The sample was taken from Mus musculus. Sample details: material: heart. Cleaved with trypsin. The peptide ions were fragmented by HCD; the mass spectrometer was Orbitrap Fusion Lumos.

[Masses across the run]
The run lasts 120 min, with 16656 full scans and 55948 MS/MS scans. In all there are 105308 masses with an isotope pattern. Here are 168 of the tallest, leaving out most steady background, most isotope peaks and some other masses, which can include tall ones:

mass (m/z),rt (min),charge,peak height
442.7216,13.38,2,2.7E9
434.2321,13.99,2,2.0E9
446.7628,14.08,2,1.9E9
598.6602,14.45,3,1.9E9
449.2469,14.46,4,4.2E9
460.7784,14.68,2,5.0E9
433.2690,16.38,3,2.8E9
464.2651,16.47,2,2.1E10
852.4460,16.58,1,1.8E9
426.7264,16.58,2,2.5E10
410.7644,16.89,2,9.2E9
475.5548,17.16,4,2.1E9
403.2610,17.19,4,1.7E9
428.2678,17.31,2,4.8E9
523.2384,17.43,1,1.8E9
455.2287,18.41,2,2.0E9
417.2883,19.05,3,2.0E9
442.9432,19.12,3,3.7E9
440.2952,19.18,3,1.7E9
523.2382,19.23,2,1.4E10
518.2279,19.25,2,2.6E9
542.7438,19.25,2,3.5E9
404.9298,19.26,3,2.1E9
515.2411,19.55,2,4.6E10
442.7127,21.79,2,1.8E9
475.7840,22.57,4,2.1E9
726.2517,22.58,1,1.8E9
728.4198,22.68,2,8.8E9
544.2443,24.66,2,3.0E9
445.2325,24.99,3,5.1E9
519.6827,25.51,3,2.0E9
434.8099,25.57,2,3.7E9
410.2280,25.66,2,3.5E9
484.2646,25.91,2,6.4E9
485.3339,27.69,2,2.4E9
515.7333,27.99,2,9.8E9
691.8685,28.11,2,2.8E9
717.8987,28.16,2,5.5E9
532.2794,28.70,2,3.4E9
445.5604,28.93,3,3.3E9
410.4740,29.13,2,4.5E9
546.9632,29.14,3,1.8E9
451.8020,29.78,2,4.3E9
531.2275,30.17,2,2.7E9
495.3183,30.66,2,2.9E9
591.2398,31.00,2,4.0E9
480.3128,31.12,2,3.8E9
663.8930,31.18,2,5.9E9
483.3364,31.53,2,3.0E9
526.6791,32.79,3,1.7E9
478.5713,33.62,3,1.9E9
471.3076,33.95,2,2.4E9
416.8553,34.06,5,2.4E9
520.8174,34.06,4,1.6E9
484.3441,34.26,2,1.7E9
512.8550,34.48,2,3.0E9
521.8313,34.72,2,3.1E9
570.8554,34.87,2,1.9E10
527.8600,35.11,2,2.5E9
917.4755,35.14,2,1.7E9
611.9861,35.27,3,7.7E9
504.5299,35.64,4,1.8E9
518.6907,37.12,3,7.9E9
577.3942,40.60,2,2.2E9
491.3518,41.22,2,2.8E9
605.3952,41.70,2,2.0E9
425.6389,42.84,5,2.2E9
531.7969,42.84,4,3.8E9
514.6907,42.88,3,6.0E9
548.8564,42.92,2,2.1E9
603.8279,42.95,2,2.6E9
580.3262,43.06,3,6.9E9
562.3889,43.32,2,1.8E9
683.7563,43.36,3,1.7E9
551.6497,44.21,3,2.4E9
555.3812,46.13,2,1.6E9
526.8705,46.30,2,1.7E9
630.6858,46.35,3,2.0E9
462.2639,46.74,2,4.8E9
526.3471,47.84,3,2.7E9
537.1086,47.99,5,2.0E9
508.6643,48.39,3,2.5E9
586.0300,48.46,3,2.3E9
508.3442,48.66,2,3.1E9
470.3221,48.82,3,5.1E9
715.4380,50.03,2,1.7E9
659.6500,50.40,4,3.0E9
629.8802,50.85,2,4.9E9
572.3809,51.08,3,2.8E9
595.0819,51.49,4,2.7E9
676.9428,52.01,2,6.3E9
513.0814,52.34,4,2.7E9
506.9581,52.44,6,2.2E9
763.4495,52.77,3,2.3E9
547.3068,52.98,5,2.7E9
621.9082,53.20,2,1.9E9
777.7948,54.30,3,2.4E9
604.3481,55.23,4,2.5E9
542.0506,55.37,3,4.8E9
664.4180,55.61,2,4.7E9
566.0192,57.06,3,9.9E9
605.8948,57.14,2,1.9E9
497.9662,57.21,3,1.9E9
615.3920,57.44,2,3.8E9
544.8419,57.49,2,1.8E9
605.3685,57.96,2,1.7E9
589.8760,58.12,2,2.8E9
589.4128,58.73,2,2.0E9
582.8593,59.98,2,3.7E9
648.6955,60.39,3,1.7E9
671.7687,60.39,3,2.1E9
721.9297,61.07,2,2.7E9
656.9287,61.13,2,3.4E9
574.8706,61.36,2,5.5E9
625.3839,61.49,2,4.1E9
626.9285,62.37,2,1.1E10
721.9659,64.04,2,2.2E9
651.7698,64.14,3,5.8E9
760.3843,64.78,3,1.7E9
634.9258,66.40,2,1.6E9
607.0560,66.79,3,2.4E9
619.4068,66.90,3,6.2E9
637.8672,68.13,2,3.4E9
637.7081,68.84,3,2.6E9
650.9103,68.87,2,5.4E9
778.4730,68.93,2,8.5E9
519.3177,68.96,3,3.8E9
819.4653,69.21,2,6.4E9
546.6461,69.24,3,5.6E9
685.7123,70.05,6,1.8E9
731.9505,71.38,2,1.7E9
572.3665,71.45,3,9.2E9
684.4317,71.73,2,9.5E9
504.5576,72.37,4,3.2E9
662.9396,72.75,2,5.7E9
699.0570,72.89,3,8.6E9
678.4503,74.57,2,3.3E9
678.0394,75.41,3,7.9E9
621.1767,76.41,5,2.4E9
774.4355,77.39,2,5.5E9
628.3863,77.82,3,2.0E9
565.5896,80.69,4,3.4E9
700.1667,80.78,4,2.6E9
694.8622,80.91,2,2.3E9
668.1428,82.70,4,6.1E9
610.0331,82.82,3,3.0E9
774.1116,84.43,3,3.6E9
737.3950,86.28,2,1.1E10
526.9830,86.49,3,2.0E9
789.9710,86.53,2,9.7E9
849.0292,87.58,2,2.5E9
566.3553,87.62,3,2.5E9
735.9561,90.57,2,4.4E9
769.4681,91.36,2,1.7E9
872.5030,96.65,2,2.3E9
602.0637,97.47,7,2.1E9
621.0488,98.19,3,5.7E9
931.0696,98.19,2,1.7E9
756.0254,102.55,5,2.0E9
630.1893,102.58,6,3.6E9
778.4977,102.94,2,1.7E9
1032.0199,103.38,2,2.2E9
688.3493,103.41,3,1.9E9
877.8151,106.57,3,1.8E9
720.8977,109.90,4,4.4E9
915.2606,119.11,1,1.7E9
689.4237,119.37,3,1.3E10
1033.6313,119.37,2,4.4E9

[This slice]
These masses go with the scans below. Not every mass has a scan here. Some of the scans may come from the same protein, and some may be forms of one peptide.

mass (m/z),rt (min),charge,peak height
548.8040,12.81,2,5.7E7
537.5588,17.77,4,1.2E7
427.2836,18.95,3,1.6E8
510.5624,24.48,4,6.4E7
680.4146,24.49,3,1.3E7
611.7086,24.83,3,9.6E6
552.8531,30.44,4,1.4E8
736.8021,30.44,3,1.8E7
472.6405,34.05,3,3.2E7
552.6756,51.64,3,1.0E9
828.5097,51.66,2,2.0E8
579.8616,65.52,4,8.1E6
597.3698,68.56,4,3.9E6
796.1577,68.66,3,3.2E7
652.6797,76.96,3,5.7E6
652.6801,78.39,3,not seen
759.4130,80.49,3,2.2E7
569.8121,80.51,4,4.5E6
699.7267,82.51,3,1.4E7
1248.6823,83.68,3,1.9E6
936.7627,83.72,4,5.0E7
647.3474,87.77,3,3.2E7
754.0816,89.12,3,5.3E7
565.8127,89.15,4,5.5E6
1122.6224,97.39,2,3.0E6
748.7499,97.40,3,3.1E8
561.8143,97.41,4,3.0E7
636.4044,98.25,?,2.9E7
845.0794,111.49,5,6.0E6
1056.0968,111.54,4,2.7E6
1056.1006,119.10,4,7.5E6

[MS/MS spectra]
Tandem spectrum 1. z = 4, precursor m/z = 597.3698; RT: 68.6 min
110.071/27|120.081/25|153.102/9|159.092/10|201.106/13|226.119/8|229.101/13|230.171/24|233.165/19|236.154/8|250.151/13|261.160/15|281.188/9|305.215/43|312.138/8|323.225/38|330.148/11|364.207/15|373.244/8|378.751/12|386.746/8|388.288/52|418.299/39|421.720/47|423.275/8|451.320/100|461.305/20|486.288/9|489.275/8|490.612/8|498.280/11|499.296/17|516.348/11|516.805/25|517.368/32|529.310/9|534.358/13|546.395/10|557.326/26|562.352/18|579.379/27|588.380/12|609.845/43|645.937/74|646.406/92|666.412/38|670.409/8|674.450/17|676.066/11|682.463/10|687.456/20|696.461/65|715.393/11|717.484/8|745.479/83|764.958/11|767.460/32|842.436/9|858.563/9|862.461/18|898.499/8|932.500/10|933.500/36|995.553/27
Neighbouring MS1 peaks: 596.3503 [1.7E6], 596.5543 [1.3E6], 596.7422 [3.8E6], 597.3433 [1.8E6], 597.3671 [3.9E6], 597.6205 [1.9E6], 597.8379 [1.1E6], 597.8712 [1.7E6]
Peak assignments: y1 +K(tmtpro) = 451.320, y2 +Q = 579.379, y3 +S = 666.412, y4 +T = 767.460, y5 +M = 898.499, y6 +P = 995.553, y6 2+ = 498.280, y8 2+ +K(tmtpro)T = 764.958, b1 +(tmtpro)-L = 418.299, b2 +V = 517.368, b3 +E = 646.406, b4 +V = 745.479, b5 +I = 858.563, b6 2+ +K(tmtpro) = 645.937, b7 2+ +T = 696.461, y2-NH3 = 562.352, y6-H2O 2+ = 489.275, b7-H2O 2+ = 687.456, a4 = 717.484, PM-CO internal = 201.106, PM internal = 229.101, TPM-H2O internal = 312.138, TPM internal = 330.148, K(tmtpro)T-H2O internal = 516.348, K(tmtpro)T internal = 534.358, IK(tmtpro) internal = 546.395, tag ion = 305.215
Proposed sequence: (tmtpro)-LVEVIK(tmtpro)TPMTSQK(tmtpro) (high)
Source protein: Hydroxyacyl-coenzyme A dehydrogenase, mitochondrial (Hadh, Q61425)

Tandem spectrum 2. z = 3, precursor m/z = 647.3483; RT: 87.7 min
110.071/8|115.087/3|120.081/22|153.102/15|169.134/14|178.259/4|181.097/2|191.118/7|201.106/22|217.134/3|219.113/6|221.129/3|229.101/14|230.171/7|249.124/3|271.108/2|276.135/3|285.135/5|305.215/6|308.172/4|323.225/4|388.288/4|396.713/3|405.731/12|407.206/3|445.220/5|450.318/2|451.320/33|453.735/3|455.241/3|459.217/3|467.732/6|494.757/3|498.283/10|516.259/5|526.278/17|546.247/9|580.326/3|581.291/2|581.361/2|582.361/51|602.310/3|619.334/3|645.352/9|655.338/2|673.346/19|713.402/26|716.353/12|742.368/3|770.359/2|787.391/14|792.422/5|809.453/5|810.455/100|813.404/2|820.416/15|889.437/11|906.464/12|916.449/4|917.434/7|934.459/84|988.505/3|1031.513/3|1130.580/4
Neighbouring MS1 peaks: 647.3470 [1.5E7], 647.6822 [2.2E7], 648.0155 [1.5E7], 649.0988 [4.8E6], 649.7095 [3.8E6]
Peak assignments: y1 +K(tmtpro) = 451.320, y2 +M = 582.361, y3 +M = 713.402, y4 +P = 810.455, y4 2+ = 405.731, b2 +FA = 219.113, b3 +G = 276.135, b5 +LH = 526.278, b6 +F = 673.346, b7 +F = 820.416, b8 +N = 934.459, b8 2+ = 467.732, b9 +P = 1031.513, b9 2+ = 516.259, b10 +V = 1130.580, b6-H2O = 655.338, b8-H2O = 916.449, b8-NH3 = 917.434, b8-NH3 2+ = 459.217, a2 = 191.118, a5 = 498.283, a6 = 645.352, a7 = 792.422, a8 = 906.464, PM-CO internal = 201.106, PM internal = 229.101, HF internal = 285.135, GLH internal = 308.172, GLHF internal = 455.241, HFFN internal = 546.247, imm. H = 110.071, imm. F = 120.081, tag ion = 305.215
Proposed sequence: FAGLHFFNPVPMMK(tmtpro) (high)
Source protein: Hydroxyacyl-coenzyme A dehydrogenase, mitochondrial (Hadh, Q61425)

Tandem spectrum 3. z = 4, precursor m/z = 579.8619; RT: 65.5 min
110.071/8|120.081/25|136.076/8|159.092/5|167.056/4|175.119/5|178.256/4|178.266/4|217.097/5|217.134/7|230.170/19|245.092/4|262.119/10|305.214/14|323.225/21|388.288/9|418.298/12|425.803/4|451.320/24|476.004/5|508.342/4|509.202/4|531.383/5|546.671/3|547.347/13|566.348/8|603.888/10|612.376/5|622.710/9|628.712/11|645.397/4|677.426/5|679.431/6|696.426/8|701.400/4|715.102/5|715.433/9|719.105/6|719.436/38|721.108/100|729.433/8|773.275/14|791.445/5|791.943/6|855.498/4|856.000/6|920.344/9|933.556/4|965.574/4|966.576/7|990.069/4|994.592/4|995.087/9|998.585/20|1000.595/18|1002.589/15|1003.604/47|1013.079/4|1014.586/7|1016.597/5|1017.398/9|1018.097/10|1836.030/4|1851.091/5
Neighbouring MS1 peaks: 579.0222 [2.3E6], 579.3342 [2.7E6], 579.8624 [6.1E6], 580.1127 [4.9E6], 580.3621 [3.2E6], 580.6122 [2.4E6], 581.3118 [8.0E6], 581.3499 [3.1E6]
Peak assignments: y1 +K(tmtpro) = 451.320, y2 +D = 566.348, y3 +L = 679.431, y7 2+ = 612.376, b1 +(tmtpro)-L = 418.298, b2 2+ +K(tmtpro) = 425.803, b4 2+ +NE = 547.347, b5 2+ +L = 603.888, b6 2+ +F = 677.426, b8 3+ +QR = 546.671, b10 2+ +LD = 933.556, b10 3+ = 622.710, imm. F = 120.081, tag ion = 305.214
Proposed sequence: (tmtpro)-LK(tmtpro)NELFQRLDK(tmtpro) (high)
Source protein: Hydroxyacyl-coenzyme A dehydrogenase, mitochondrial (Hadh, Q61425)

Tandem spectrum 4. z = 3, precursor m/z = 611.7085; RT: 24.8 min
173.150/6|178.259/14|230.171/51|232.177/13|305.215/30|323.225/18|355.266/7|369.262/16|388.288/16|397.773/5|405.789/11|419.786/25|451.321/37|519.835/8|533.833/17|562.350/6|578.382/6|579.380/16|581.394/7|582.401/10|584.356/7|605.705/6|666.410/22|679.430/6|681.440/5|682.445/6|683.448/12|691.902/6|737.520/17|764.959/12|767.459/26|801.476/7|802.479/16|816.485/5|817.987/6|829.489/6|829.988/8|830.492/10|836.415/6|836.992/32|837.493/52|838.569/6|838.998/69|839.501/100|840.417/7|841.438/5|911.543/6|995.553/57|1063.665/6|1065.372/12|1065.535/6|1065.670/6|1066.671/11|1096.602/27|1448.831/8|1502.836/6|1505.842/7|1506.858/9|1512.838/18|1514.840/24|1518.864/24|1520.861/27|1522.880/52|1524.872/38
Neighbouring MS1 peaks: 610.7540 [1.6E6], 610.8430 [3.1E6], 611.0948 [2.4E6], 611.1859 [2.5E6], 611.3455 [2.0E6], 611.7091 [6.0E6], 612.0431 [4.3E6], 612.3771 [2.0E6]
Compared with scan 1, the neutral mass is about 553.35 Da lighter. The peaks in common include scan 1's y1, y2, y3, y4 and y6. Shifted by that mass, divided by the ion's charge: that scan's b6 2+ to 369.262 (b1 2+ here), b7 2+ to 419.786 (b2 2+ here).
Peak assignments: y1 +K(tmtpro) = 451.321, y2 +Q = 579.380, y3 +S = 666.410, y4 +T = 767.459, y6 +PM = 995.553, y7 +T = 1096.602, b1 +(tmtpro)-K(tmtpro) = 737.520, b1 2+ = 369.262, b2 +T = 838.569, b2 2+ = 419.786, b4 2+ +PM = 533.833, b5 2+ +T = 584.356, b7 2+ +SQ = 691.902, y2-NH3 = 562.350, parent-H2O 3+ = 605.705, tag ion = 305.215
Proposed sequence: (tmtpro)-K(tmtpro)TPMTSQK(tmtpro) (high)
Source protein: Hydroxyacyl-coenzyme A dehydrogenase, mitochondrial (Hadh, Q61425)

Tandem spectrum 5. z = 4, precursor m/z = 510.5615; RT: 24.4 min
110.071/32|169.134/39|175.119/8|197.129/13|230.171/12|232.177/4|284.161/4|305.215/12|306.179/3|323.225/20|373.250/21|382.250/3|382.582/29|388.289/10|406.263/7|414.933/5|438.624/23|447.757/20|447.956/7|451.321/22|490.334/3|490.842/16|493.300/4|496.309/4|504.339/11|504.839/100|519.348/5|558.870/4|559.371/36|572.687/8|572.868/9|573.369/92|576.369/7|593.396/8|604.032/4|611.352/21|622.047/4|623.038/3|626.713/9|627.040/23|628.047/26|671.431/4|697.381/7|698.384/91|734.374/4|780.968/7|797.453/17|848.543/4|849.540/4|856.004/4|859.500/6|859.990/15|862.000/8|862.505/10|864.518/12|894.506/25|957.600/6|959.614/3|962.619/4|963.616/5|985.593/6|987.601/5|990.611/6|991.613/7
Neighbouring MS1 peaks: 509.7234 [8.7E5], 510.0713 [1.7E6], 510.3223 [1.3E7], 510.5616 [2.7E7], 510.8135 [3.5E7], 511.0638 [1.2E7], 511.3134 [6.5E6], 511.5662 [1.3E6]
Peak assignments: y1 +K(tmtpro) = 451.321, y2 +C(cam) = 611.352, y2 2+ = 306.179, y3 +S = 698.384, y4 +V = 797.453, y5 +P = 894.506, y5 2+ = 447.757, b1 +(tmtpro)-T = 406.263, b2 +L = 519.348, b3 +G = 576.369, b4 2+ +K(tmtpro) = 504.839, b5 2+ +H = 573.369, b5 3+ = 382.582, b6 3+ +P = 414.933, b7 2+ +V = 671.431, b7 3+ = 447.956, PV-CO internal = 169.134, PV internal = 197.129, PVS internal = 284.161, GK(tmtpro) internal = 490.334, imm. H = 110.071, tag ion = 305.215
Proposed sequence: (tmtpro)-TLGK(tmtpro)HPVSC(cam)K(tmtpro) (high)
Source protein: Hydroxyacyl-coenzyme A dehydrogenase, mitochondrial (Hadh, Q61425)

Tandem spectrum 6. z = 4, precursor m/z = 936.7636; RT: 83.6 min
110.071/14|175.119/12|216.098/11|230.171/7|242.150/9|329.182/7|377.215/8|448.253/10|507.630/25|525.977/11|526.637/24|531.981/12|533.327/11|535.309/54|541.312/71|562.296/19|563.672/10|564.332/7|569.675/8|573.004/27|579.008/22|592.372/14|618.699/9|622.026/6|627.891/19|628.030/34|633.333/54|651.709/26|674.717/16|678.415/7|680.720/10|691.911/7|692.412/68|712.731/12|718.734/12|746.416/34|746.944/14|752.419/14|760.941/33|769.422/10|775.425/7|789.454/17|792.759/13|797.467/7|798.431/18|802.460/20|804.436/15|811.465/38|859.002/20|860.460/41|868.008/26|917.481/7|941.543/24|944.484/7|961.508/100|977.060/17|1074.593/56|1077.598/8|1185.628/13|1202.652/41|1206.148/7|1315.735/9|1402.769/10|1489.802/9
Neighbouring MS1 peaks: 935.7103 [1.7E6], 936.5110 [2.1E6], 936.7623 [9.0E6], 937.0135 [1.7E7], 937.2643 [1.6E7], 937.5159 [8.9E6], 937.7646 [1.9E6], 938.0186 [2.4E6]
Peak assignments: y1 +R = 175.119, y3 +TT = 377.215, y4 +A = 448.253, y5 +N = 562.296, y6 +A = 633.333, y7 +I = 746.416, y8 +N = 860.460, y9 +T = 961.508, y10 +I = 1074.593, y11 +Q = 1202.652, y12 +L = 1315.735, y13 +S = 1402.769, y14 +S = 1489.802, b2 +(tmtpro)-LD = 533.327, b5 2+ +K(tmtpro)FA = 592.372, b6 2+ +A = 627.891, b7 2+ +E = 692.412, b8 2+ +H = 760.941, b8 3+ = 507.630, b9 2+ +T = 811.465, b9 3+ = 541.312, b10 2+ +I = 868.008, b10 3+ = 579.008, b11 2+ +F = 941.543, b11 3+ = 628.030, b12 2+ +A = 977.060, b12 3+ = 651.709, b13 3+ +S = 680.720, b14 2+ +N = 1077.598, b14 3+ = 718.734, b15 3+ +T = 752.419, y9-NH3 = 944.484, y11-NH3 = 1185.628, b9-H2O 2+ = 802.460, b10-H2O 2+ = 859.002, b17-H2O 2+ = 1206.148, NT internal = 216.098, LQ internal = 242.150, SLQ internal = 329.182, imm. H = 110.071
Proposed sequence: (tmtpro)-LDK(tmtpro)FAAEHTIFASNTSSLQITNIANATTR (high)
Source protein: Hydroxyacyl-coenzyme A dehydrogenase, mitochondrial (Hadh, Q61425)

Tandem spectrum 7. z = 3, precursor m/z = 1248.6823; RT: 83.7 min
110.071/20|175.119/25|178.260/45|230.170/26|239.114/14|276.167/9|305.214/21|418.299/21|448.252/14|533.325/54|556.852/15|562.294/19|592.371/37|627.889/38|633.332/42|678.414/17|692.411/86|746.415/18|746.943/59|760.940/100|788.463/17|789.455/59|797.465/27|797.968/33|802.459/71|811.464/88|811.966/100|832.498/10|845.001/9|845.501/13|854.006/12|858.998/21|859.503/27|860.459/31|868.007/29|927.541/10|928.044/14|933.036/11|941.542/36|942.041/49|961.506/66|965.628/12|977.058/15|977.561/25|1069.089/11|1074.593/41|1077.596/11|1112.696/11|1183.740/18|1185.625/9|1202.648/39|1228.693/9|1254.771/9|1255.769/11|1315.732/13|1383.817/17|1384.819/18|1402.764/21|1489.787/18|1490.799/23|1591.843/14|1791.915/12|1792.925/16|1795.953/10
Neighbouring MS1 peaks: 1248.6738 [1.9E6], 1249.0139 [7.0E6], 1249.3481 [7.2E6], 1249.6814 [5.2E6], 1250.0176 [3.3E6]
The same neutral mass as scan 6, at another charge and at about the same time. Shared peaks include scan 6's y7, y8, y9, y10, y11, y12, y13 and y14.
Peak assignments: y1 +R = 175.119, y2 +T = 276.167, y4 +AT = 448.252, y5 +N = 562.294, y6 +A = 633.332, y7 +I = 746.415, y8 +N = 860.459, y9 +T = 961.506, y10 +I = 1074.593, y11 +Q = 1202.648, y12 +L = 1315.732, y13 +S = 1402.764, y14 +S = 1489.787, y17 +SNT = 1791.915, b1 +(tmtpro)-L = 418.299, b2 +D = 533.325, b3 +K(tmtpro) = 965.628, b4 +F = 1112.696, b4 2+ = 556.852, b5 +A = 1183.740, b5 2+ = 592.371, b6 +A = 1254.771, b6 2+ = 627.889, b7 +E = 1383.817, b7 2+ = 692.411, b8 2+ +H = 760.940, b9 2+ +T = 811.464, b10 2+ +I = 868.007, b11 2+ +F = 941.542, b12 2+ +A = 977.058, b14 2+ +SN = 1077.596, y11-NH3 = 1185.625, b9-H2O 2+ = 802.459, b10-H2O 2+ = 858.998, b14-NH3 2+ = 1069.089, b22-H2O 2+ = 1490.799, HT internal = 239.114, imm. H = 110.071, tag ion = 305.214, b9 2+ iso1 = 811.966, b10-H2O 2+ iso1 = 859.503, b11 2+ iso1 = 942.041, b12 2+ iso1 = 977.561, b6 iso1 = 1255.769, b7 iso1 = 1384.819, y17 iso1 = 1792.925
Proposed sequence: (tmtpro)-LDK(tmtpro)FAAEHTIFASNTSSLQITNIANATTR (high)
Source protein: Hydroxyacyl-coenzyme A dehydrogenase, mitochondrial (Hadh, Q61425)

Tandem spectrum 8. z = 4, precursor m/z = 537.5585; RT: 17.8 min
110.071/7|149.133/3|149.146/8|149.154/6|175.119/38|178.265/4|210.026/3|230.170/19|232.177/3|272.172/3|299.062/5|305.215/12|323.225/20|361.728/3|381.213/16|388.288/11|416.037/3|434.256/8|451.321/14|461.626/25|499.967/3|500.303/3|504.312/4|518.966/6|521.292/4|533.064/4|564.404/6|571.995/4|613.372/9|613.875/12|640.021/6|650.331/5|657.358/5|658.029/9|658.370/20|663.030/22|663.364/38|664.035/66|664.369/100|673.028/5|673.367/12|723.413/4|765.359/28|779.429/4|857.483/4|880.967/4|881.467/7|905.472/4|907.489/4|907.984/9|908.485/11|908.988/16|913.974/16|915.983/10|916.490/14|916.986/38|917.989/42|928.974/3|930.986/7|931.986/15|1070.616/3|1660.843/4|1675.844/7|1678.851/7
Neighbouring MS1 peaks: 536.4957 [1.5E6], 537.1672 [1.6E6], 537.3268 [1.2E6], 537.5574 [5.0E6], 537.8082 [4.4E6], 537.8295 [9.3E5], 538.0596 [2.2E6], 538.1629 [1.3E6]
Peak assignments: y1 +R = 175.119, y3 2+ +K(tmtpro)D = 361.728, y6 3+ +VK(tmtpro)E = 461.626, y7 3+ +D = 499.967, y9 2+ +SE = 857.483, y9 3+ = 571.995, b1 +(tmtpro)-E = 434.256, b2 +S = 521.292, b3 +E = 650.331, b4 +D = 765.359, b9 3+ = 658.370, tag ion = 305.215, y7 3+ iso1 = 500.303
Proposed sequence: (tmtpro)-ESEDVK(tmtpro)EK(tmtpro)DR (high)
Source protein: A-kinase anchor protein 12 (Akap12, Q9WTQ5)

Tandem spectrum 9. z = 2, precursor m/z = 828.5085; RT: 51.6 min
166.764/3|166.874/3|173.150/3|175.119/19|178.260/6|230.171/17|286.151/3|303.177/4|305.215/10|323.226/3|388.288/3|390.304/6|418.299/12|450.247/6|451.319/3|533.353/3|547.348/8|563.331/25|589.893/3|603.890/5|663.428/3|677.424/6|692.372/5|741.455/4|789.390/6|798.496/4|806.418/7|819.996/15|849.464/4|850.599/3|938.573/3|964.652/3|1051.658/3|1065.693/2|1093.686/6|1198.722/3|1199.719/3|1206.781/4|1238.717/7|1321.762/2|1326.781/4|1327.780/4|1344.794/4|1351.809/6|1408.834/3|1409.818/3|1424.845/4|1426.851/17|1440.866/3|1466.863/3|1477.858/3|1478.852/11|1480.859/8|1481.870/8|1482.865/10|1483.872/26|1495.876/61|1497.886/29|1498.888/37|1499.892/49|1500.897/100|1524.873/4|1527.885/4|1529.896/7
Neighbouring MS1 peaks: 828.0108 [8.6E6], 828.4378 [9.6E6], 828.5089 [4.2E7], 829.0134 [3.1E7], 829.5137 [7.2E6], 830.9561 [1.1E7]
Compared with scan 3, the neutral mass is about 660.42 Da lighter. The peaks in common include that scan's b1, b4 2+, b5 2+ and b6 2+.
Peak assignments: y1 +R = 175.119, y2 +Q = 303.177, y3 +F = 450.247, y4 +L = 563.331, y5 +E = 692.372, y6 +N = 806.418, y7 +K(tmtpro) = 1238.717, b1 +(tmtpro)-L = 418.299, b2 +K(tmtpro) = 850.599, b3 +N = 964.652, b4 +E = 1093.686, b4 2+ = 547.348, b5 +L = 1206.781, b5 2+ = 603.890, b6 2+ +F = 677.424, b7 2+ +Q = 741.455, y2-NH3 = 286.151, y6-NH3 = 789.390, a1 = 390.304, a4 = 1065.693, parent-NH3 2+ = 819.996, tag ion = 305.215
Proposed sequence: (tmtpro)-LK(tmtpro)NELFQR (high)
Source protein: Hydroxyacyl-coenzyme A dehydrogenase, mitochondrial (Hadh, Q61425)

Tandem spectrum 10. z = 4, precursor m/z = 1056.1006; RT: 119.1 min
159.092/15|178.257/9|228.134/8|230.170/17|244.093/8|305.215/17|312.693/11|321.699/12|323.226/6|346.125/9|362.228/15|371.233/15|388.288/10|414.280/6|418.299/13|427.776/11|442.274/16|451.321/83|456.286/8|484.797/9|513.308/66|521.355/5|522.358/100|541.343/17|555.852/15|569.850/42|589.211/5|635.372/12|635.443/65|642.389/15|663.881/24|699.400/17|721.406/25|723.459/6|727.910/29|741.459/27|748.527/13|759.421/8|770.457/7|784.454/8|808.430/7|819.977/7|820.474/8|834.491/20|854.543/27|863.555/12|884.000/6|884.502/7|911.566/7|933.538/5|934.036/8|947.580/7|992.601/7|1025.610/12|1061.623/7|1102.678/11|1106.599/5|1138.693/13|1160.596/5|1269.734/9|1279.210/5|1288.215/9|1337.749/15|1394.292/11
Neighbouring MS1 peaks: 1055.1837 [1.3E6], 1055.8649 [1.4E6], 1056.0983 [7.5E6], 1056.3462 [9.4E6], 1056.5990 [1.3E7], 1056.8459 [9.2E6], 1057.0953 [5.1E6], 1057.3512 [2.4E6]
Peak assignments: y1 +K(tmtpro) = 451.321, y2 +A = 522.358, y3 +L = 635.443, y4 +I = 748.527, y5 +D = 863.555, y6 +E = 992.601, b1 +(tmtpro)-H = 442.274, b2 +V = 541.343, b3 +T = 642.389, b3 2+ = 321.699, b4 +V = 741.459, b4 2+ = 371.233, b5 +I = 854.543, b5 2+ = 427.776, b6 +G = 911.566, b6 2+ = 456.286, b7 2+ +G = 484.797, b8 +G = 1025.610, b8 2+ = 513.308, b9 +L = 1138.693, b9 2+ = 569.850, b10 +M = 1269.734, b10 2+ = 635.372, b11 2+ +G = 663.881, b12 2+ +A = 699.400, b13 2+ +G = 727.910, b14 2+ +I = 784.454, b15 2+ +A = 819.977, b16 2+ +Q = 884.000, b17 2+ +V = 933.538, b3-H2O 2+ = 312.693, b4-H2O 2+ = 362.228, b25-NH3 2+ = 1279.210, a1 = 414.280, QV internal = 228.134, DQ internal = 244.093, TED internal = 346.125, tag ion = 305.215, b15 2+ iso1 = 820.474, b16 2+ iso1 = 884.502, b17 2+ iso1 = 934.036
Proposed sequence: (tmtpro)-HVTVIGGGLMGAGIAQVAAATGHTVVLVDQTEDILAK(tmtpro) (high)
Source protein: Hydroxyacyl-coenzyme A dehydrogenase, mitochondrial (Hadh, Q61425)

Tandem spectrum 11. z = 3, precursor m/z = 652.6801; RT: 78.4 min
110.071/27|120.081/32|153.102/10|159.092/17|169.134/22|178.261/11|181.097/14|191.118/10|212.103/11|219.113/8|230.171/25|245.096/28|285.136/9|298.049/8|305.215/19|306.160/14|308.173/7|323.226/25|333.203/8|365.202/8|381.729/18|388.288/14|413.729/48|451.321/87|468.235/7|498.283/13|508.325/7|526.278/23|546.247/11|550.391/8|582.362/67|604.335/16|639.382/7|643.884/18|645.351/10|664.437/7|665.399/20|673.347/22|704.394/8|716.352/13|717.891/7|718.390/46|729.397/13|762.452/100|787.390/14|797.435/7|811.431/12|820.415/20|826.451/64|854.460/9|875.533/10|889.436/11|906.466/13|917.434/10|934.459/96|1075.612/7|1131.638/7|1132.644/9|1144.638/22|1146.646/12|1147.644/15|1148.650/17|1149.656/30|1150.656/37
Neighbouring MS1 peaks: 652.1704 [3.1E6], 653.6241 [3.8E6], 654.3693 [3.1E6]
Compared with scan 2, the neutral mass is about 16.00 Da heavier. The peaks in common include that scan's b2, b5, b6, b7, b8, y1 and y2. Shifted by that mass, divided by the ion's charge: that scan's y3 to 729.397, y4 to 826.451, y4 2+ to 413.729.
Peak assignments: y1 +K(tmtpro) = 451.321, y2 +M = 582.362, y3 +M(ox) = 729.397, y3 2+ = 365.202, y4 +P = 826.451, y4 2+ = 413.729, b2 +FA = 219.113, b5 +GLH = 526.278, b6 +F = 673.347, b7 +F = 820.415, b8 +N = 934.459, y3-CH4SO = 665.399, y3-CH4SO 2+ = 333.203, y4-CH4SO = 762.452, y4-CH4SO 2+ = 381.729, b8-NH3 = 917.434, a2 = 191.118, a5 = 498.283, a6 = 645.351, a8 = 906.466, NP internal = 212.103, PM(ox) internal = 245.096, HF internal = 285.136, GLH internal = 308.173, HFFN internal = 546.247, imm. H = 110.071, imm. F = 120.081, tag ion = 305.215
Proposed sequence: FAGLHFFNPVPM(ox)MK(tmtpro) (fairly high)
Source protein: Hydroxyacyl-coenzyme A dehydrogenase, mitochondrial (Hadh, Q61425)

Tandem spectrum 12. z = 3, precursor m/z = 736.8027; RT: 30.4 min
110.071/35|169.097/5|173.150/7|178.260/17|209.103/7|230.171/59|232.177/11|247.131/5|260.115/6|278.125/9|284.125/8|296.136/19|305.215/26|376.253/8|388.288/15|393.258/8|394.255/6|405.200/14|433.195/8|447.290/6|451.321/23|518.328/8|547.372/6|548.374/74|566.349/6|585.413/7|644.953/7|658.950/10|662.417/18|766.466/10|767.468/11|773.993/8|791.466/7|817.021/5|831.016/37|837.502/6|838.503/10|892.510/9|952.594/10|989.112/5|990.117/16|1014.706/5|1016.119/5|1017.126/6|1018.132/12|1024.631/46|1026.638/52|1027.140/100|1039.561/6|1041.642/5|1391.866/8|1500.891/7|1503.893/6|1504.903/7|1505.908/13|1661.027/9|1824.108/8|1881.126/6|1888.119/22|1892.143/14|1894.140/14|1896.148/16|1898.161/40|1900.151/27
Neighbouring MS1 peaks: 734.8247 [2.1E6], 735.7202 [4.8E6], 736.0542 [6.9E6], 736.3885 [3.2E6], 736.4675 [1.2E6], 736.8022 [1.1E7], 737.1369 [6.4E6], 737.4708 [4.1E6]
Peak assignments: y1 +K(tmtpro) = 451.321, y2 +P = 548.374, y3 +N = 662.417, y4 +E = 791.466, y5 +T = 892.510, b2 2+ +(tmtpro)-K(tmtpro)K(tmtpro) = 585.413, b3 2+ +F = 658.950, b5 2+ +TE = 773.993, b6 +N = 1661.027, b6 2+ = 831.016, tag ion = 305.215
Proposed sequence: (tmtpro)-K(tmtpro)K(tmtpro)FTENPK(tmtpro) (high)
Source protein: Hydroxyacyl-coenzyme A dehydrogenase, mitochondrial (Hadh, Q61425)

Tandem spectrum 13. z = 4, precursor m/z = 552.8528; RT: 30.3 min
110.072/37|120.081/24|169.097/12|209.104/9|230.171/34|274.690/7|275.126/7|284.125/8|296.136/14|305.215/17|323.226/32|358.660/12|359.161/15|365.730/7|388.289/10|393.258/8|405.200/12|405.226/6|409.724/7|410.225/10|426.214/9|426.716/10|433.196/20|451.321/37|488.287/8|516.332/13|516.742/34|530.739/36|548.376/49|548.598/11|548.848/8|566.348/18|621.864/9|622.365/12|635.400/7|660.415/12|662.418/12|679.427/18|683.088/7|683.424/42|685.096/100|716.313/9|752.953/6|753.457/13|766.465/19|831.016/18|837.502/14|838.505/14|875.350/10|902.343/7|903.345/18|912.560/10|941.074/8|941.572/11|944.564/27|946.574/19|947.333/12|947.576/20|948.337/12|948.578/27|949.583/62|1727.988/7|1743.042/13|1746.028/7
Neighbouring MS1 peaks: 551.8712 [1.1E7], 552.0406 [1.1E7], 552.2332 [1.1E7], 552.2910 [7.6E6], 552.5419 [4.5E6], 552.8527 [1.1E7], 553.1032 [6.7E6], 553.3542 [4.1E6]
Same neutral mass as scan 12, in a different charge state and at about the same time. The peaks in common include scan 12's b6 2+, y1, y2 and y3.
Peak assignments: y1 +K(tmtpro) = 451.321, y2 +P = 548.376, y2 2+ = 274.690, y3 +N = 662.418, b5 3+ = 516.332, b6 2+ +N = 831.016, parent-NH3 4+ = 548.598, imm. F = 120.081, tag ion = 305.215, parent-NH3 4+ iso1 = 548.848
Proposed sequence: (tmtpro)-K(tmtpro)K(tmtpro)FTENPK(tmtpro) (fairly high)
Source protein: Hydroxyacyl-coenzyme A dehydrogenase, mitochondrial (Hadh, Q61425)

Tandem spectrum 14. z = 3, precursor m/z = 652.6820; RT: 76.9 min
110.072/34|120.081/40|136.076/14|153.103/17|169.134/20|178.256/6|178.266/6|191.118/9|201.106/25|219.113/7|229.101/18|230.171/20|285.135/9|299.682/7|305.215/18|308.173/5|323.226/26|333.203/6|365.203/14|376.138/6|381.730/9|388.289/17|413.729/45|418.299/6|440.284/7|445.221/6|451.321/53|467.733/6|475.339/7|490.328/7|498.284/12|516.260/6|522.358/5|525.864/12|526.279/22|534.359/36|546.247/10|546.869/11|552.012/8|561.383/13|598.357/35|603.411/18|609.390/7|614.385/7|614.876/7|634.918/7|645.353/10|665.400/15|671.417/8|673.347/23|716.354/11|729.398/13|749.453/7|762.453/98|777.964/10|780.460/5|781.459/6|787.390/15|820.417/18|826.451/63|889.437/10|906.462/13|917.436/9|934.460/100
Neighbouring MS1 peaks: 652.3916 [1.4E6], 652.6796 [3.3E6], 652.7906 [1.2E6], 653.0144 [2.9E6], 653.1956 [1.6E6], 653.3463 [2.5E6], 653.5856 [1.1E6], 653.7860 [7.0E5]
Same precursor as scan 11. A modification may sit on another residue here, which would move the fragments between the two sites. Shared peaks include scan 11's b6, b7, b8, y1, y3, y3 2+, y4 and y4 2+.
Peak assignments: y1 +K(tmtpro) = 451.321, y2 +M(ox) = 598.357, y2 2+ = 299.682, y3 +M = 729.398, y3 2+ = 365.203, y4 +P = 826.451, y4 2+ = 413.729, b2 +FA = 219.113, b5 +GLH = 526.279, b6 +F = 673.347, b7 +F = 820.417, b8 +N = 934.460, b8 2+ = 467.733, b9 2+ +P = 516.260, y2-CH4SO = 534.359, y3-CH4SO = 665.400, y3-CH4SO 2+ = 333.203, y4-CH4SO = 762.453, y4-CH4SO 2+ = 381.730, b8-NH3 = 917.436, a2 = 191.118, a5 = 498.284, a6 = 645.353, a8 = 906.462, PM-CO internal = 201.106, PM internal = 229.101, HF internal = 285.135, GLH internal = 308.173, PMM(ox) internal = 376.138, HFFN internal = 546.247, imm. H = 110.072, imm. F = 120.081, tag ion = 305.215
Proposed sequence: FAGLHFFNPVPMM(ox)K(tmtpro) (high)
Source protein: Hydroxyacyl-coenzyme A dehydrogenase, mitochondrial (Hadh, Q61425)

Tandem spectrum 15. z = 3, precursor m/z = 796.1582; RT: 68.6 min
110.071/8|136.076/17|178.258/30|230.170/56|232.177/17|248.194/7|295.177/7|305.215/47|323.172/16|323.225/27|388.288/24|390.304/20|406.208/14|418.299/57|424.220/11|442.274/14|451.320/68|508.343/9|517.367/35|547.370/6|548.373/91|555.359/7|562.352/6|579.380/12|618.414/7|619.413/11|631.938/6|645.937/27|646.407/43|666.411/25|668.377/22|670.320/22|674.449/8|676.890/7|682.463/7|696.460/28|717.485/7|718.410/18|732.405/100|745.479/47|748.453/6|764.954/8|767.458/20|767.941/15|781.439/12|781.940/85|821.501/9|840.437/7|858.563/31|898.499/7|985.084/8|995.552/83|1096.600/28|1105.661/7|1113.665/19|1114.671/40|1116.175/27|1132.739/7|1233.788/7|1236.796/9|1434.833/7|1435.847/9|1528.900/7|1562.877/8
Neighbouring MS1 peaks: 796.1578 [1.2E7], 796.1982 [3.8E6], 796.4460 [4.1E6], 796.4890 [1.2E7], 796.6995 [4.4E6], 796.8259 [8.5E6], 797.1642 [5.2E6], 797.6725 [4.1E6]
The same neutral mass as scan 1, in a different charge state and at about the same time. Recurring here: that scan's b7 2+, y1, y2, y3, y4, y5, y6 and y8 2+.
Peak assignments: y1 +K(tmtpro) = 451.320, y2 +Q = 579.380, y3 +S = 666.411, y4 +T = 767.458, y5 +M = 898.499, y6 +P = 995.552, y7 +T = 1096.600, y8 +K(tmtpro) = 1528.900, y8 2+ = 764.954, y9 2+ +I = 821.501, y12 2+ +VEV = 985.084, b1 +(tmtpro)-L = 418.299, b2 +V = 517.367, b3 +E = 646.407, b4 +V = 745.479, b5 +I = 858.563, b6 2+ +K(tmtpro) = 645.937, b7 2+ +T = 696.460, y2-NH3 = 562.352, a1 = 390.304, a3 = 618.414, a4 = 717.485, tag ion = 305.215
Proposed sequence: (tmtpro)-LVEVIK(tmtpro)TPMTSQK(tmtpro) (high)
Source protein: Hydroxyacyl-coenzyme A dehydrogenase, mitochondrial (Hadh, Q61425)

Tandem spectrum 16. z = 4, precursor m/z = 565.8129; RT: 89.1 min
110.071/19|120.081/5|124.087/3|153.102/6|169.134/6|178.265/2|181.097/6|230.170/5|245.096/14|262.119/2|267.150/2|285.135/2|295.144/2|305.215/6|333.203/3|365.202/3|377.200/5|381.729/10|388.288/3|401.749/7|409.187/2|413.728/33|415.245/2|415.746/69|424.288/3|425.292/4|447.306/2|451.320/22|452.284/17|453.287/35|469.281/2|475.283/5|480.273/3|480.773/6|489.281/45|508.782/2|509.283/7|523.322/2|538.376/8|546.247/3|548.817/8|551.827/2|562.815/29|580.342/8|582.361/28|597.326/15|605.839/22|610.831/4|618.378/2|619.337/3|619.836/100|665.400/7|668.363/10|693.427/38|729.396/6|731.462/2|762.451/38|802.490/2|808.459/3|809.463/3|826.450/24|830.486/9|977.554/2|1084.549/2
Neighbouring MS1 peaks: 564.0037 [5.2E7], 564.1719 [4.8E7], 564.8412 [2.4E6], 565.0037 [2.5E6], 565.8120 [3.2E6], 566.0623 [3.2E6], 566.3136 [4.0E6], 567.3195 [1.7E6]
Compared with scan 14, this peptide measures about 304.20 Da heavier. Recurring here: scan 14's y1, y3, y3 2+, y4 and y4 2+. Moved by the same mass, divided by the ion's charge: scan 14's b2 to 523.322, b5 to 830.486, b6 to 977.554, b8 2+ to 619.836, b9 2+ to 668.363.
Peak assignments: y1 +K(tmtpro) = 451.320, y2 +M = 582.361, y3 +M(ox) = 729.396, y3 2+ = 365.202, y4 +P = 826.450, y4 2+ = 413.728, b1 +(tmtpro)-F = 452.284, b2 +A = 523.322, b3 +G = 580.342, b4 +L = 693.427, b5 +H = 830.486, b5 2+ = 415.746, b6 +F = 977.554, b6 2+ = 489.281, b7 2+ +F = 562.815, b8 2+ +N = 619.836, b9 2+ +P = 668.363, y3-CH4SO = 665.400, y3-CH4SO 2+ = 333.203, y4-CH4SO = 762.451, y4-CH4SO 2+ = 381.729, b6-H2O 2+ = 480.273, b8-H2O 2+ = 610.831, a1 = 424.288, a5 = 802.490, PM(ox) internal = 245.096, FN internal = 262.119, FF-CO internal = 267.150, HF internal = 285.135, FF internal = 295.144, FFN internal = 409.187, HFFN internal = 546.247, imm. H = 110.071, imm. F = 120.081, tag ion = 305.215
Proposed sequence: (tmtpro)-FAGLHFFNPVPM(ox)MK(tmtpro) (high)
Source protein: Hydroxyacyl-coenzyme A dehydrogenase, mitochondrial (Hadh, Q61425)

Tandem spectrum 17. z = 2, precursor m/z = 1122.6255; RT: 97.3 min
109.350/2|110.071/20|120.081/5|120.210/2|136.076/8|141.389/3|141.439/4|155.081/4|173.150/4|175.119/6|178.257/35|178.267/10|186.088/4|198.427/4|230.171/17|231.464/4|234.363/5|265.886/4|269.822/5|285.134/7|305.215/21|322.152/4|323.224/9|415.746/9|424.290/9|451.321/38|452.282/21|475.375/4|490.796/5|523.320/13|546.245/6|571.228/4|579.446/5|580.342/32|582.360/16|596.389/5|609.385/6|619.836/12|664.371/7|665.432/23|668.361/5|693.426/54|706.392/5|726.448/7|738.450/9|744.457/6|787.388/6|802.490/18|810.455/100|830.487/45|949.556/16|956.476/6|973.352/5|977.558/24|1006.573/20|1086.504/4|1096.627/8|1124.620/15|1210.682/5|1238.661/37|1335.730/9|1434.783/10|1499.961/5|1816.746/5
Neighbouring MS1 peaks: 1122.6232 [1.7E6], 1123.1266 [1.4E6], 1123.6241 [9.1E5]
Relative to scan 2, the neutral mass is about 304.21 Da heavier. The peaks in common include scan 2's y1, y2 and y4. Moved by the same mass: that scan's b2 to 523.320, b3 to 580.342, b5 to 830.487, b6 to 977.558, b7 to 1124.620.
Peak assignments: y1 +K(tmtpro) = 451.321, y2 +M = 582.360, y4 +PM = 810.455, y6 +PV = 1006.573, b1 +(tmtpro)-F = 452.282, b2 +A = 523.320, b3 +G = 580.342, b4 +L = 693.426, b5 +H = 830.487, b6 +F = 977.558, b7 +F = 1124.620, b8 +N = 1238.661, b8 2+ = 619.836, b9 +P = 1335.730, b9 2+ = 668.361, b10 +V = 1434.783, a1 = 424.290, a4 = 665.432, a5 = 802.490, a6 = 949.556, a7 = 1096.627, HF internal = 285.134, HFFN internal = 546.245, imm. H = 110.071, imm. F = 120.081, tag ion = 305.215
Proposed sequence: (tmtpro)-FAGLHFFNPVPMMK(tmtpro) (high)
Source protein: Hydroxyacyl-coenzyme A dehydrogenase, mitochondrial (Hadh, Q61425)

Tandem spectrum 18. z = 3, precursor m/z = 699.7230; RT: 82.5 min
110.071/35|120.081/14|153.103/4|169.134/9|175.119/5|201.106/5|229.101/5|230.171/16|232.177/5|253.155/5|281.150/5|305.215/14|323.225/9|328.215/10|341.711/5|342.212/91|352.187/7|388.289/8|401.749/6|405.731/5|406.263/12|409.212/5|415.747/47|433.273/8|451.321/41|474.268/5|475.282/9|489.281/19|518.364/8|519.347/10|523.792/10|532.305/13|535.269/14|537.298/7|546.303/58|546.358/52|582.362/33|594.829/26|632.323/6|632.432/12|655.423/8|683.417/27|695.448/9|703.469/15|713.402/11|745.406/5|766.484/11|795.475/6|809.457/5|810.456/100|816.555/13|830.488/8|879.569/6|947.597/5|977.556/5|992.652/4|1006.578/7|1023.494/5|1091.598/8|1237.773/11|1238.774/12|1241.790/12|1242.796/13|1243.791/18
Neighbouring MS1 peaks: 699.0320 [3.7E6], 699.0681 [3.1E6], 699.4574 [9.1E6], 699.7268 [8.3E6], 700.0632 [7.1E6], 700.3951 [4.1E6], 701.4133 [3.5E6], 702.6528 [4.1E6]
Relative to scan 17, this peptide measures about 147.09 Da lighter. The peaks in common include that scan's y1, y2, y4 and y6. Moved by the same mass, divided by the ion's charge: scan 17's b6 to 830.488 (b5 here), b8 2+ to 546.303 (b7 2+ here), b9 2+ to 594.829 (b8 2+ here).
Peak assignments: y1 +K(tmtpro) = 451.321, y2 +M = 582.362, y3 +M = 713.402, y4 +P = 810.456, y4 2+ = 405.731, y6 +PV = 1006.578, b2 +(tmtpro)-AG = 433.273, b3 +L = 546.358, b4 +H = 683.417, b4 2+ = 342.212, b5 +F = 830.488, b5 2+ = 415.747, b6 +F = 977.556, b6 2+ = 489.281, b7 +N = 1091.598, b7 2+ = 546.303, b8 2+ +P = 594.829, b7-H2O 2+ = 537.298, a3 = 518.364, a4 = 655.423, PM-CO internal = 201.106, PM internal = 229.101, imm. H = 110.071, imm. F = 120.081, tag ion = 305.215
Proposed sequence: (tmtpro)-AGLHFFNPVPMMK(tmtpro) (fairly high)
Source protein: Hydroxyacyl-coenzyme A dehydrogenase, mitochondrial (Hadh, Q61425)

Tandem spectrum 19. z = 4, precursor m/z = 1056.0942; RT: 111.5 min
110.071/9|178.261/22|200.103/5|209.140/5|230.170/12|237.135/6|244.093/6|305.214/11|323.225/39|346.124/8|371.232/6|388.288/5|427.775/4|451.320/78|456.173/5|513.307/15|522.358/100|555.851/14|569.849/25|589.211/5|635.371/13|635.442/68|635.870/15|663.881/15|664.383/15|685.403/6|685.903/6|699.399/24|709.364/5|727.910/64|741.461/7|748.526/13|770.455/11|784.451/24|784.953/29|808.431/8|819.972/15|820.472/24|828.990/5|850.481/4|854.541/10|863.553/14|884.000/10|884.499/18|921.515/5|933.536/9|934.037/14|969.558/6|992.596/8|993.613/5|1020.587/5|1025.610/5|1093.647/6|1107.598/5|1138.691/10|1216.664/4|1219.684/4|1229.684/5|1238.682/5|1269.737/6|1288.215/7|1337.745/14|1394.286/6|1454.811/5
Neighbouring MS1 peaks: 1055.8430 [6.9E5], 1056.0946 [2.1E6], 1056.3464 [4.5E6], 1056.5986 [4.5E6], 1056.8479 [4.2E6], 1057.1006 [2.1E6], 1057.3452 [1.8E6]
Same precursor as scan 10, but 8 min earlier. Shared peaks include that scan's b16 2+, b17 2+, y1, y2, y3, y4, y5 and y6.
Peak assignments: y1 +K(tmtpro) = 451.320, y2 +A = 522.358, y3 +L = 635.442, y4 +I = 748.526, y5 +D = 863.553, y6 +E = 992.596, y7 +T = 1093.647, b4 = 741.461, b4 2+ = 371.232, b5 +I = 854.541, b5 2+ = 427.775, b8 +GGG = 1025.610, b8 2+ = 513.307, b9 +L = 1138.691, b9 2+ = 569.849, b10 +M = 1269.737, b10 2+ = 635.371, b11 2+ +G = 663.881, b12 2+ +A = 699.399, b13 +G = 1454.811, b13 2+ = 727.910, b14 2+ +I = 784.451, b15 2+ +A = 819.972, b16 2+ +Q = 884.000, b17 2+ +V = 933.536, y21-NH3 2+ = 1219.684, AQ internal = 200.103, DQ internal = 244.093, TED internal = 346.124, imm. H = 110.071, tag ion = 305.214, b10 2+ iso1 = 635.870, b11 2+ iso1 = 664.383, b14 2+ iso1 = 784.953, b15 2+ iso1 = 820.472, b16 2+ iso1 = 884.499, b17 2+ iso1 = 934.037
Proposed sequence: (tmtpro)-HVTVIGGGLMGAGIAQVAAATGHTVVLVDQTEDILAK(tmtpro) (high)
Source protein: Hydroxyacyl-coenzyme A dehydrogenase, mitochondrial (Hadh, Q61425)

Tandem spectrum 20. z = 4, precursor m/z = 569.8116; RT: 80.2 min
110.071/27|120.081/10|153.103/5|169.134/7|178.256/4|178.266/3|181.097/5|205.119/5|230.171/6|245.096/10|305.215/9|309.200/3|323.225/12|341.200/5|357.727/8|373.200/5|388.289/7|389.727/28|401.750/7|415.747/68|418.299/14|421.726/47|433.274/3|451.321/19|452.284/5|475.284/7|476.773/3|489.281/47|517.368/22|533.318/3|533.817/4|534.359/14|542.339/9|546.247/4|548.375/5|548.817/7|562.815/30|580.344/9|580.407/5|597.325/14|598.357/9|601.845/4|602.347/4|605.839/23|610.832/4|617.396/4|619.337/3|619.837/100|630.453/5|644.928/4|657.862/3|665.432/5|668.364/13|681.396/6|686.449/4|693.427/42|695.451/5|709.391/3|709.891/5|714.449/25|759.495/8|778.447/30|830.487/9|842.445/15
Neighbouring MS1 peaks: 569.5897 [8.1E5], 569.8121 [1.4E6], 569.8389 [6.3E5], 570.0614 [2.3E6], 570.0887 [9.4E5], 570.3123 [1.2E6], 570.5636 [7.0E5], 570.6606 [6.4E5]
Compared with scan 16, this peptide measures about 15.99 Da heavier. The peaks in common include that scan's b4, b5, b5 2+, b6 2+, b7 2+, b8 2+, b9 2+ and y1. Shifted by that mass, divided by the ion's charge: scan 16's y2 to 598.357, y3 2+ to 373.200, y4 to 842.445, y4 2+ to 421.726.
Peak assignments: y1 +K(tmtpro) = 451.321, y2 +M(ox) = 598.357, y3 2+ +M(ox) = 373.200, y4 +P = 842.445, y4 2+ = 421.726, b1 +(tmtpro)-F = 452.284, b3 +AG = 580.344, b4 +L = 693.427, b5 +H = 830.487, b5 2+ = 415.747, b6 2+ +F = 489.281, b7 2+ +F = 562.815, b8 2+ +N = 619.837, b9 2+ +P = 668.364, y2-CH4SO = 534.359, y3-CH4SO = 681.396, y3-CH4SO 2+ = 341.200, y4-CH4SO = 778.447, y4-CH4SO 2+ = 389.727, b8-H2O 2+ = 610.832, b10-NH3 2+ = 709.391, a4 = 665.432, PM(ox) internal = 245.096, HFFN internal = 546.247, imm. H = 110.071, imm. F = 120.081, tag ion = 305.215, b10-NH3 2+ iso1 = 709.891
Proposed sequence: (tmtpro)-FAGLHFFNPVPM(ox)M(ox)K(tmtpro) (high)
Source protein: Hydroxyacyl-coenzyme A dehydrogenase, mitochondrial (Hadh, Q61425)

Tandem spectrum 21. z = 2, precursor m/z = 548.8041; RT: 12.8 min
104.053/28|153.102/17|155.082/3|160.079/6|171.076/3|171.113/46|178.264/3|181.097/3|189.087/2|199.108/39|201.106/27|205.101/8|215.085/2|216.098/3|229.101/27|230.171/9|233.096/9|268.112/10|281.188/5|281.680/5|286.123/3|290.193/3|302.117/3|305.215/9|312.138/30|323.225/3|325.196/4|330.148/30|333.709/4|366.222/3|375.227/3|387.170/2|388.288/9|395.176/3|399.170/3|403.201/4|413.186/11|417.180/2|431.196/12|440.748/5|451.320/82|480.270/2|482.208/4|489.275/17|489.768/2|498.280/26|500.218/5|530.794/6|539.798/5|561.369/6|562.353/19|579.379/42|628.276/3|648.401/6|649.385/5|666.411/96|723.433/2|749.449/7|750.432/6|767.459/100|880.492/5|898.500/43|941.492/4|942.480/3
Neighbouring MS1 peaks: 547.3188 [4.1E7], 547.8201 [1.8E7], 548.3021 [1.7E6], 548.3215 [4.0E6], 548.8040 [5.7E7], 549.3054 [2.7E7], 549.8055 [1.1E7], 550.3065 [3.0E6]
Relative to scan 4, the neutral mass is about 736.51 Da lighter. Shared peaks include scan 4's y1, y2, y3 and y4.
Peak assignments: y1 +K(tmtpro) = 451.320, y2 +Q = 579.379, y3 +S = 666.411, y4 +T = 767.459, y5 +M = 898.500, y6 2+ +P = 498.280, b2 +TP = 199.108, b3 +M = 330.148, b4 +T = 431.196, y2-H2O = 561.369, y2-NH3 = 562.353, y3-H2O = 648.401, y3-NH3 = 649.385, y4-H2O = 749.449, y4-NH3 = 750.432, y4-H2O 2+ = 375.227, y5-H2O = 880.492, y5-H2O 2+ = 440.748, y6-H2O 2+ = 489.275, y6-NH3 2+ = 489.768, b2-H2O = 181.097, b3-H2O = 312.138, b4-H2O = 413.186, b5-H2O = 500.218, b6-H2O = 628.276, a2 = 171.113, a4 = 403.201, parent-H2O 2+ = 539.798, TS-H2O internal = 171.076, TS internal = 189.087, PM-CO internal = 201.106, MT-CO internal = 205.101, MT-H2O internal = 215.085, SQ internal = 216.098, PM internal = 229.101, MT internal = 233.096, PMTS internal = 417.180, imm. M = 104.053, tag ion = 305.215
Proposed sequence: TPMTSQK(tmtpro) (high)
Source protein: Hydroxyacyl-coenzyme A dehydrogenase, mitochondrial (Hadh, Q61425)

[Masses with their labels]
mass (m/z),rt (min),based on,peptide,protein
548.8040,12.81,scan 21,TPMTSQK(tmtpro),Hadh
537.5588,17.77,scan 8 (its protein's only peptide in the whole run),(tmtpro)-ESEDVK(tmtpro)EK(tmtpro)DR,Akap12 (rests on one peptide)
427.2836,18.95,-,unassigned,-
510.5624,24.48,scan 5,(tmtpro)-TLGK(tmtpro)HPVSC(cam)K(tmtpro),Hadh
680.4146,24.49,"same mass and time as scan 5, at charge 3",(tmtpro)-TLGK(tmtpro)HPVSC(cam)K(tmtpro),Hadh
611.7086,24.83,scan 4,(tmtpro)-K(tmtpro)TPMTSQK(tmtpro),Hadh
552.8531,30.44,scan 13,(tmtpro)-K(tmtpro)K(tmtpro)FTENPK(tmtpro),Hadh
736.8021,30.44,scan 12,(tmtpro)-K(tmtpro)K(tmtpro)FTENPK(tmtpro),Hadh
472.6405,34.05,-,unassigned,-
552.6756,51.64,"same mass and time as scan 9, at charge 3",(tmtpro)-LK(tmtpro)NELFQR,Hadh
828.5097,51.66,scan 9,(tmtpro)-LK(tmtpro)NELFQR,Hadh
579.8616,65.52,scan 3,(tmtpro)-LK(tmtpro)NELFQRLDK(tmtpro),Hadh
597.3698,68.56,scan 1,(tmtpro)-LVEVIK(tmtpro)TPMTSQK(tmtpro),Hadh
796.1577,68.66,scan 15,(tmtpro)-LVEVIK(tmtpro)TPMTSQK(tmtpro),Hadh
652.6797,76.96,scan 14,FAGLHFFNPVPMM(ox)K(tmtpro),Hadh
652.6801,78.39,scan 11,FAGLHFFNPVPM(ox)MK(tmtpro),Hadh
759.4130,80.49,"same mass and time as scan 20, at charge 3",(tmtpro)-FAGLHFFNPVPM(ox)M(ox)K(tmtpro),Hadh
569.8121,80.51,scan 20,(tmtpro)-FAGLHFFNPVPM(ox)M(ox)K(tmtpro),Hadh
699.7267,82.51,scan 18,(tmtpro)-AGLHFFNPVPMMK(tmtpro),Hadh
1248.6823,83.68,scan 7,(tmtpro)-LDK(tmtpro)FAAEHTIFASNTSSLQITNIANATTR,Hadh
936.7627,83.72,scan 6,(tmtpro)-LDK(tmtpro)FAAEHTIFASNTSSLQITNIANATTR,Hadh
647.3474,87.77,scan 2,FAGLHFFNPVPMMK(tmtpro),Hadh
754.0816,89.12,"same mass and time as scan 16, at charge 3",(tmtpro)-FAGLHFFNPVPM(ox)MK(tmtpro),Hadh
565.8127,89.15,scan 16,(tmtpro)-FAGLHFFNPVPM(ox)MK(tmtpro),Hadh
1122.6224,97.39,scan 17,(tmtpro)-FAGLHFFNPVPMMK(tmtpro),Hadh
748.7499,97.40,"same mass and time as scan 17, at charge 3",(tmtpro)-FAGLHFFNPVPMMK(tmtpro),Hadh
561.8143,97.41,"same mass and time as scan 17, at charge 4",(tmtpro)-FAGLHFFNPVPMMK(tmtpro),Hadh
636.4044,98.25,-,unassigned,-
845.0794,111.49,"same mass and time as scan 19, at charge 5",(tmtpro)-HVTVIGGGLMGAGIAQVAAATGHTVVLVDQTEDILAK(tmtpro),Hadh
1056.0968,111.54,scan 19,(tmtpro)-HVTVIGGGLMGAGIAQVAAATGHTVVLVDQTEDILAK(tmtpro),Hadh
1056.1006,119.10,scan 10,(tmtpro)-HVTVIGGGLMGAGIAQVAAATGHTVVLVDQTEDILAK(tmtpro),Hadh

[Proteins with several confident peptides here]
- Scans 1, 2, 3, 4, 5, 6, 7, 9, 10, 11, 12, 13, 14, 15, 16, 17, 18, 19, 20 and 21: 11 peptides of Hydroxyacyl-coenzyme A dehydrogenase, mitochondrial (Hadh, Q61425). These scans cover residues 29-65, 80-87, 126-162, 166-192 and 203-212 of its 314 residues.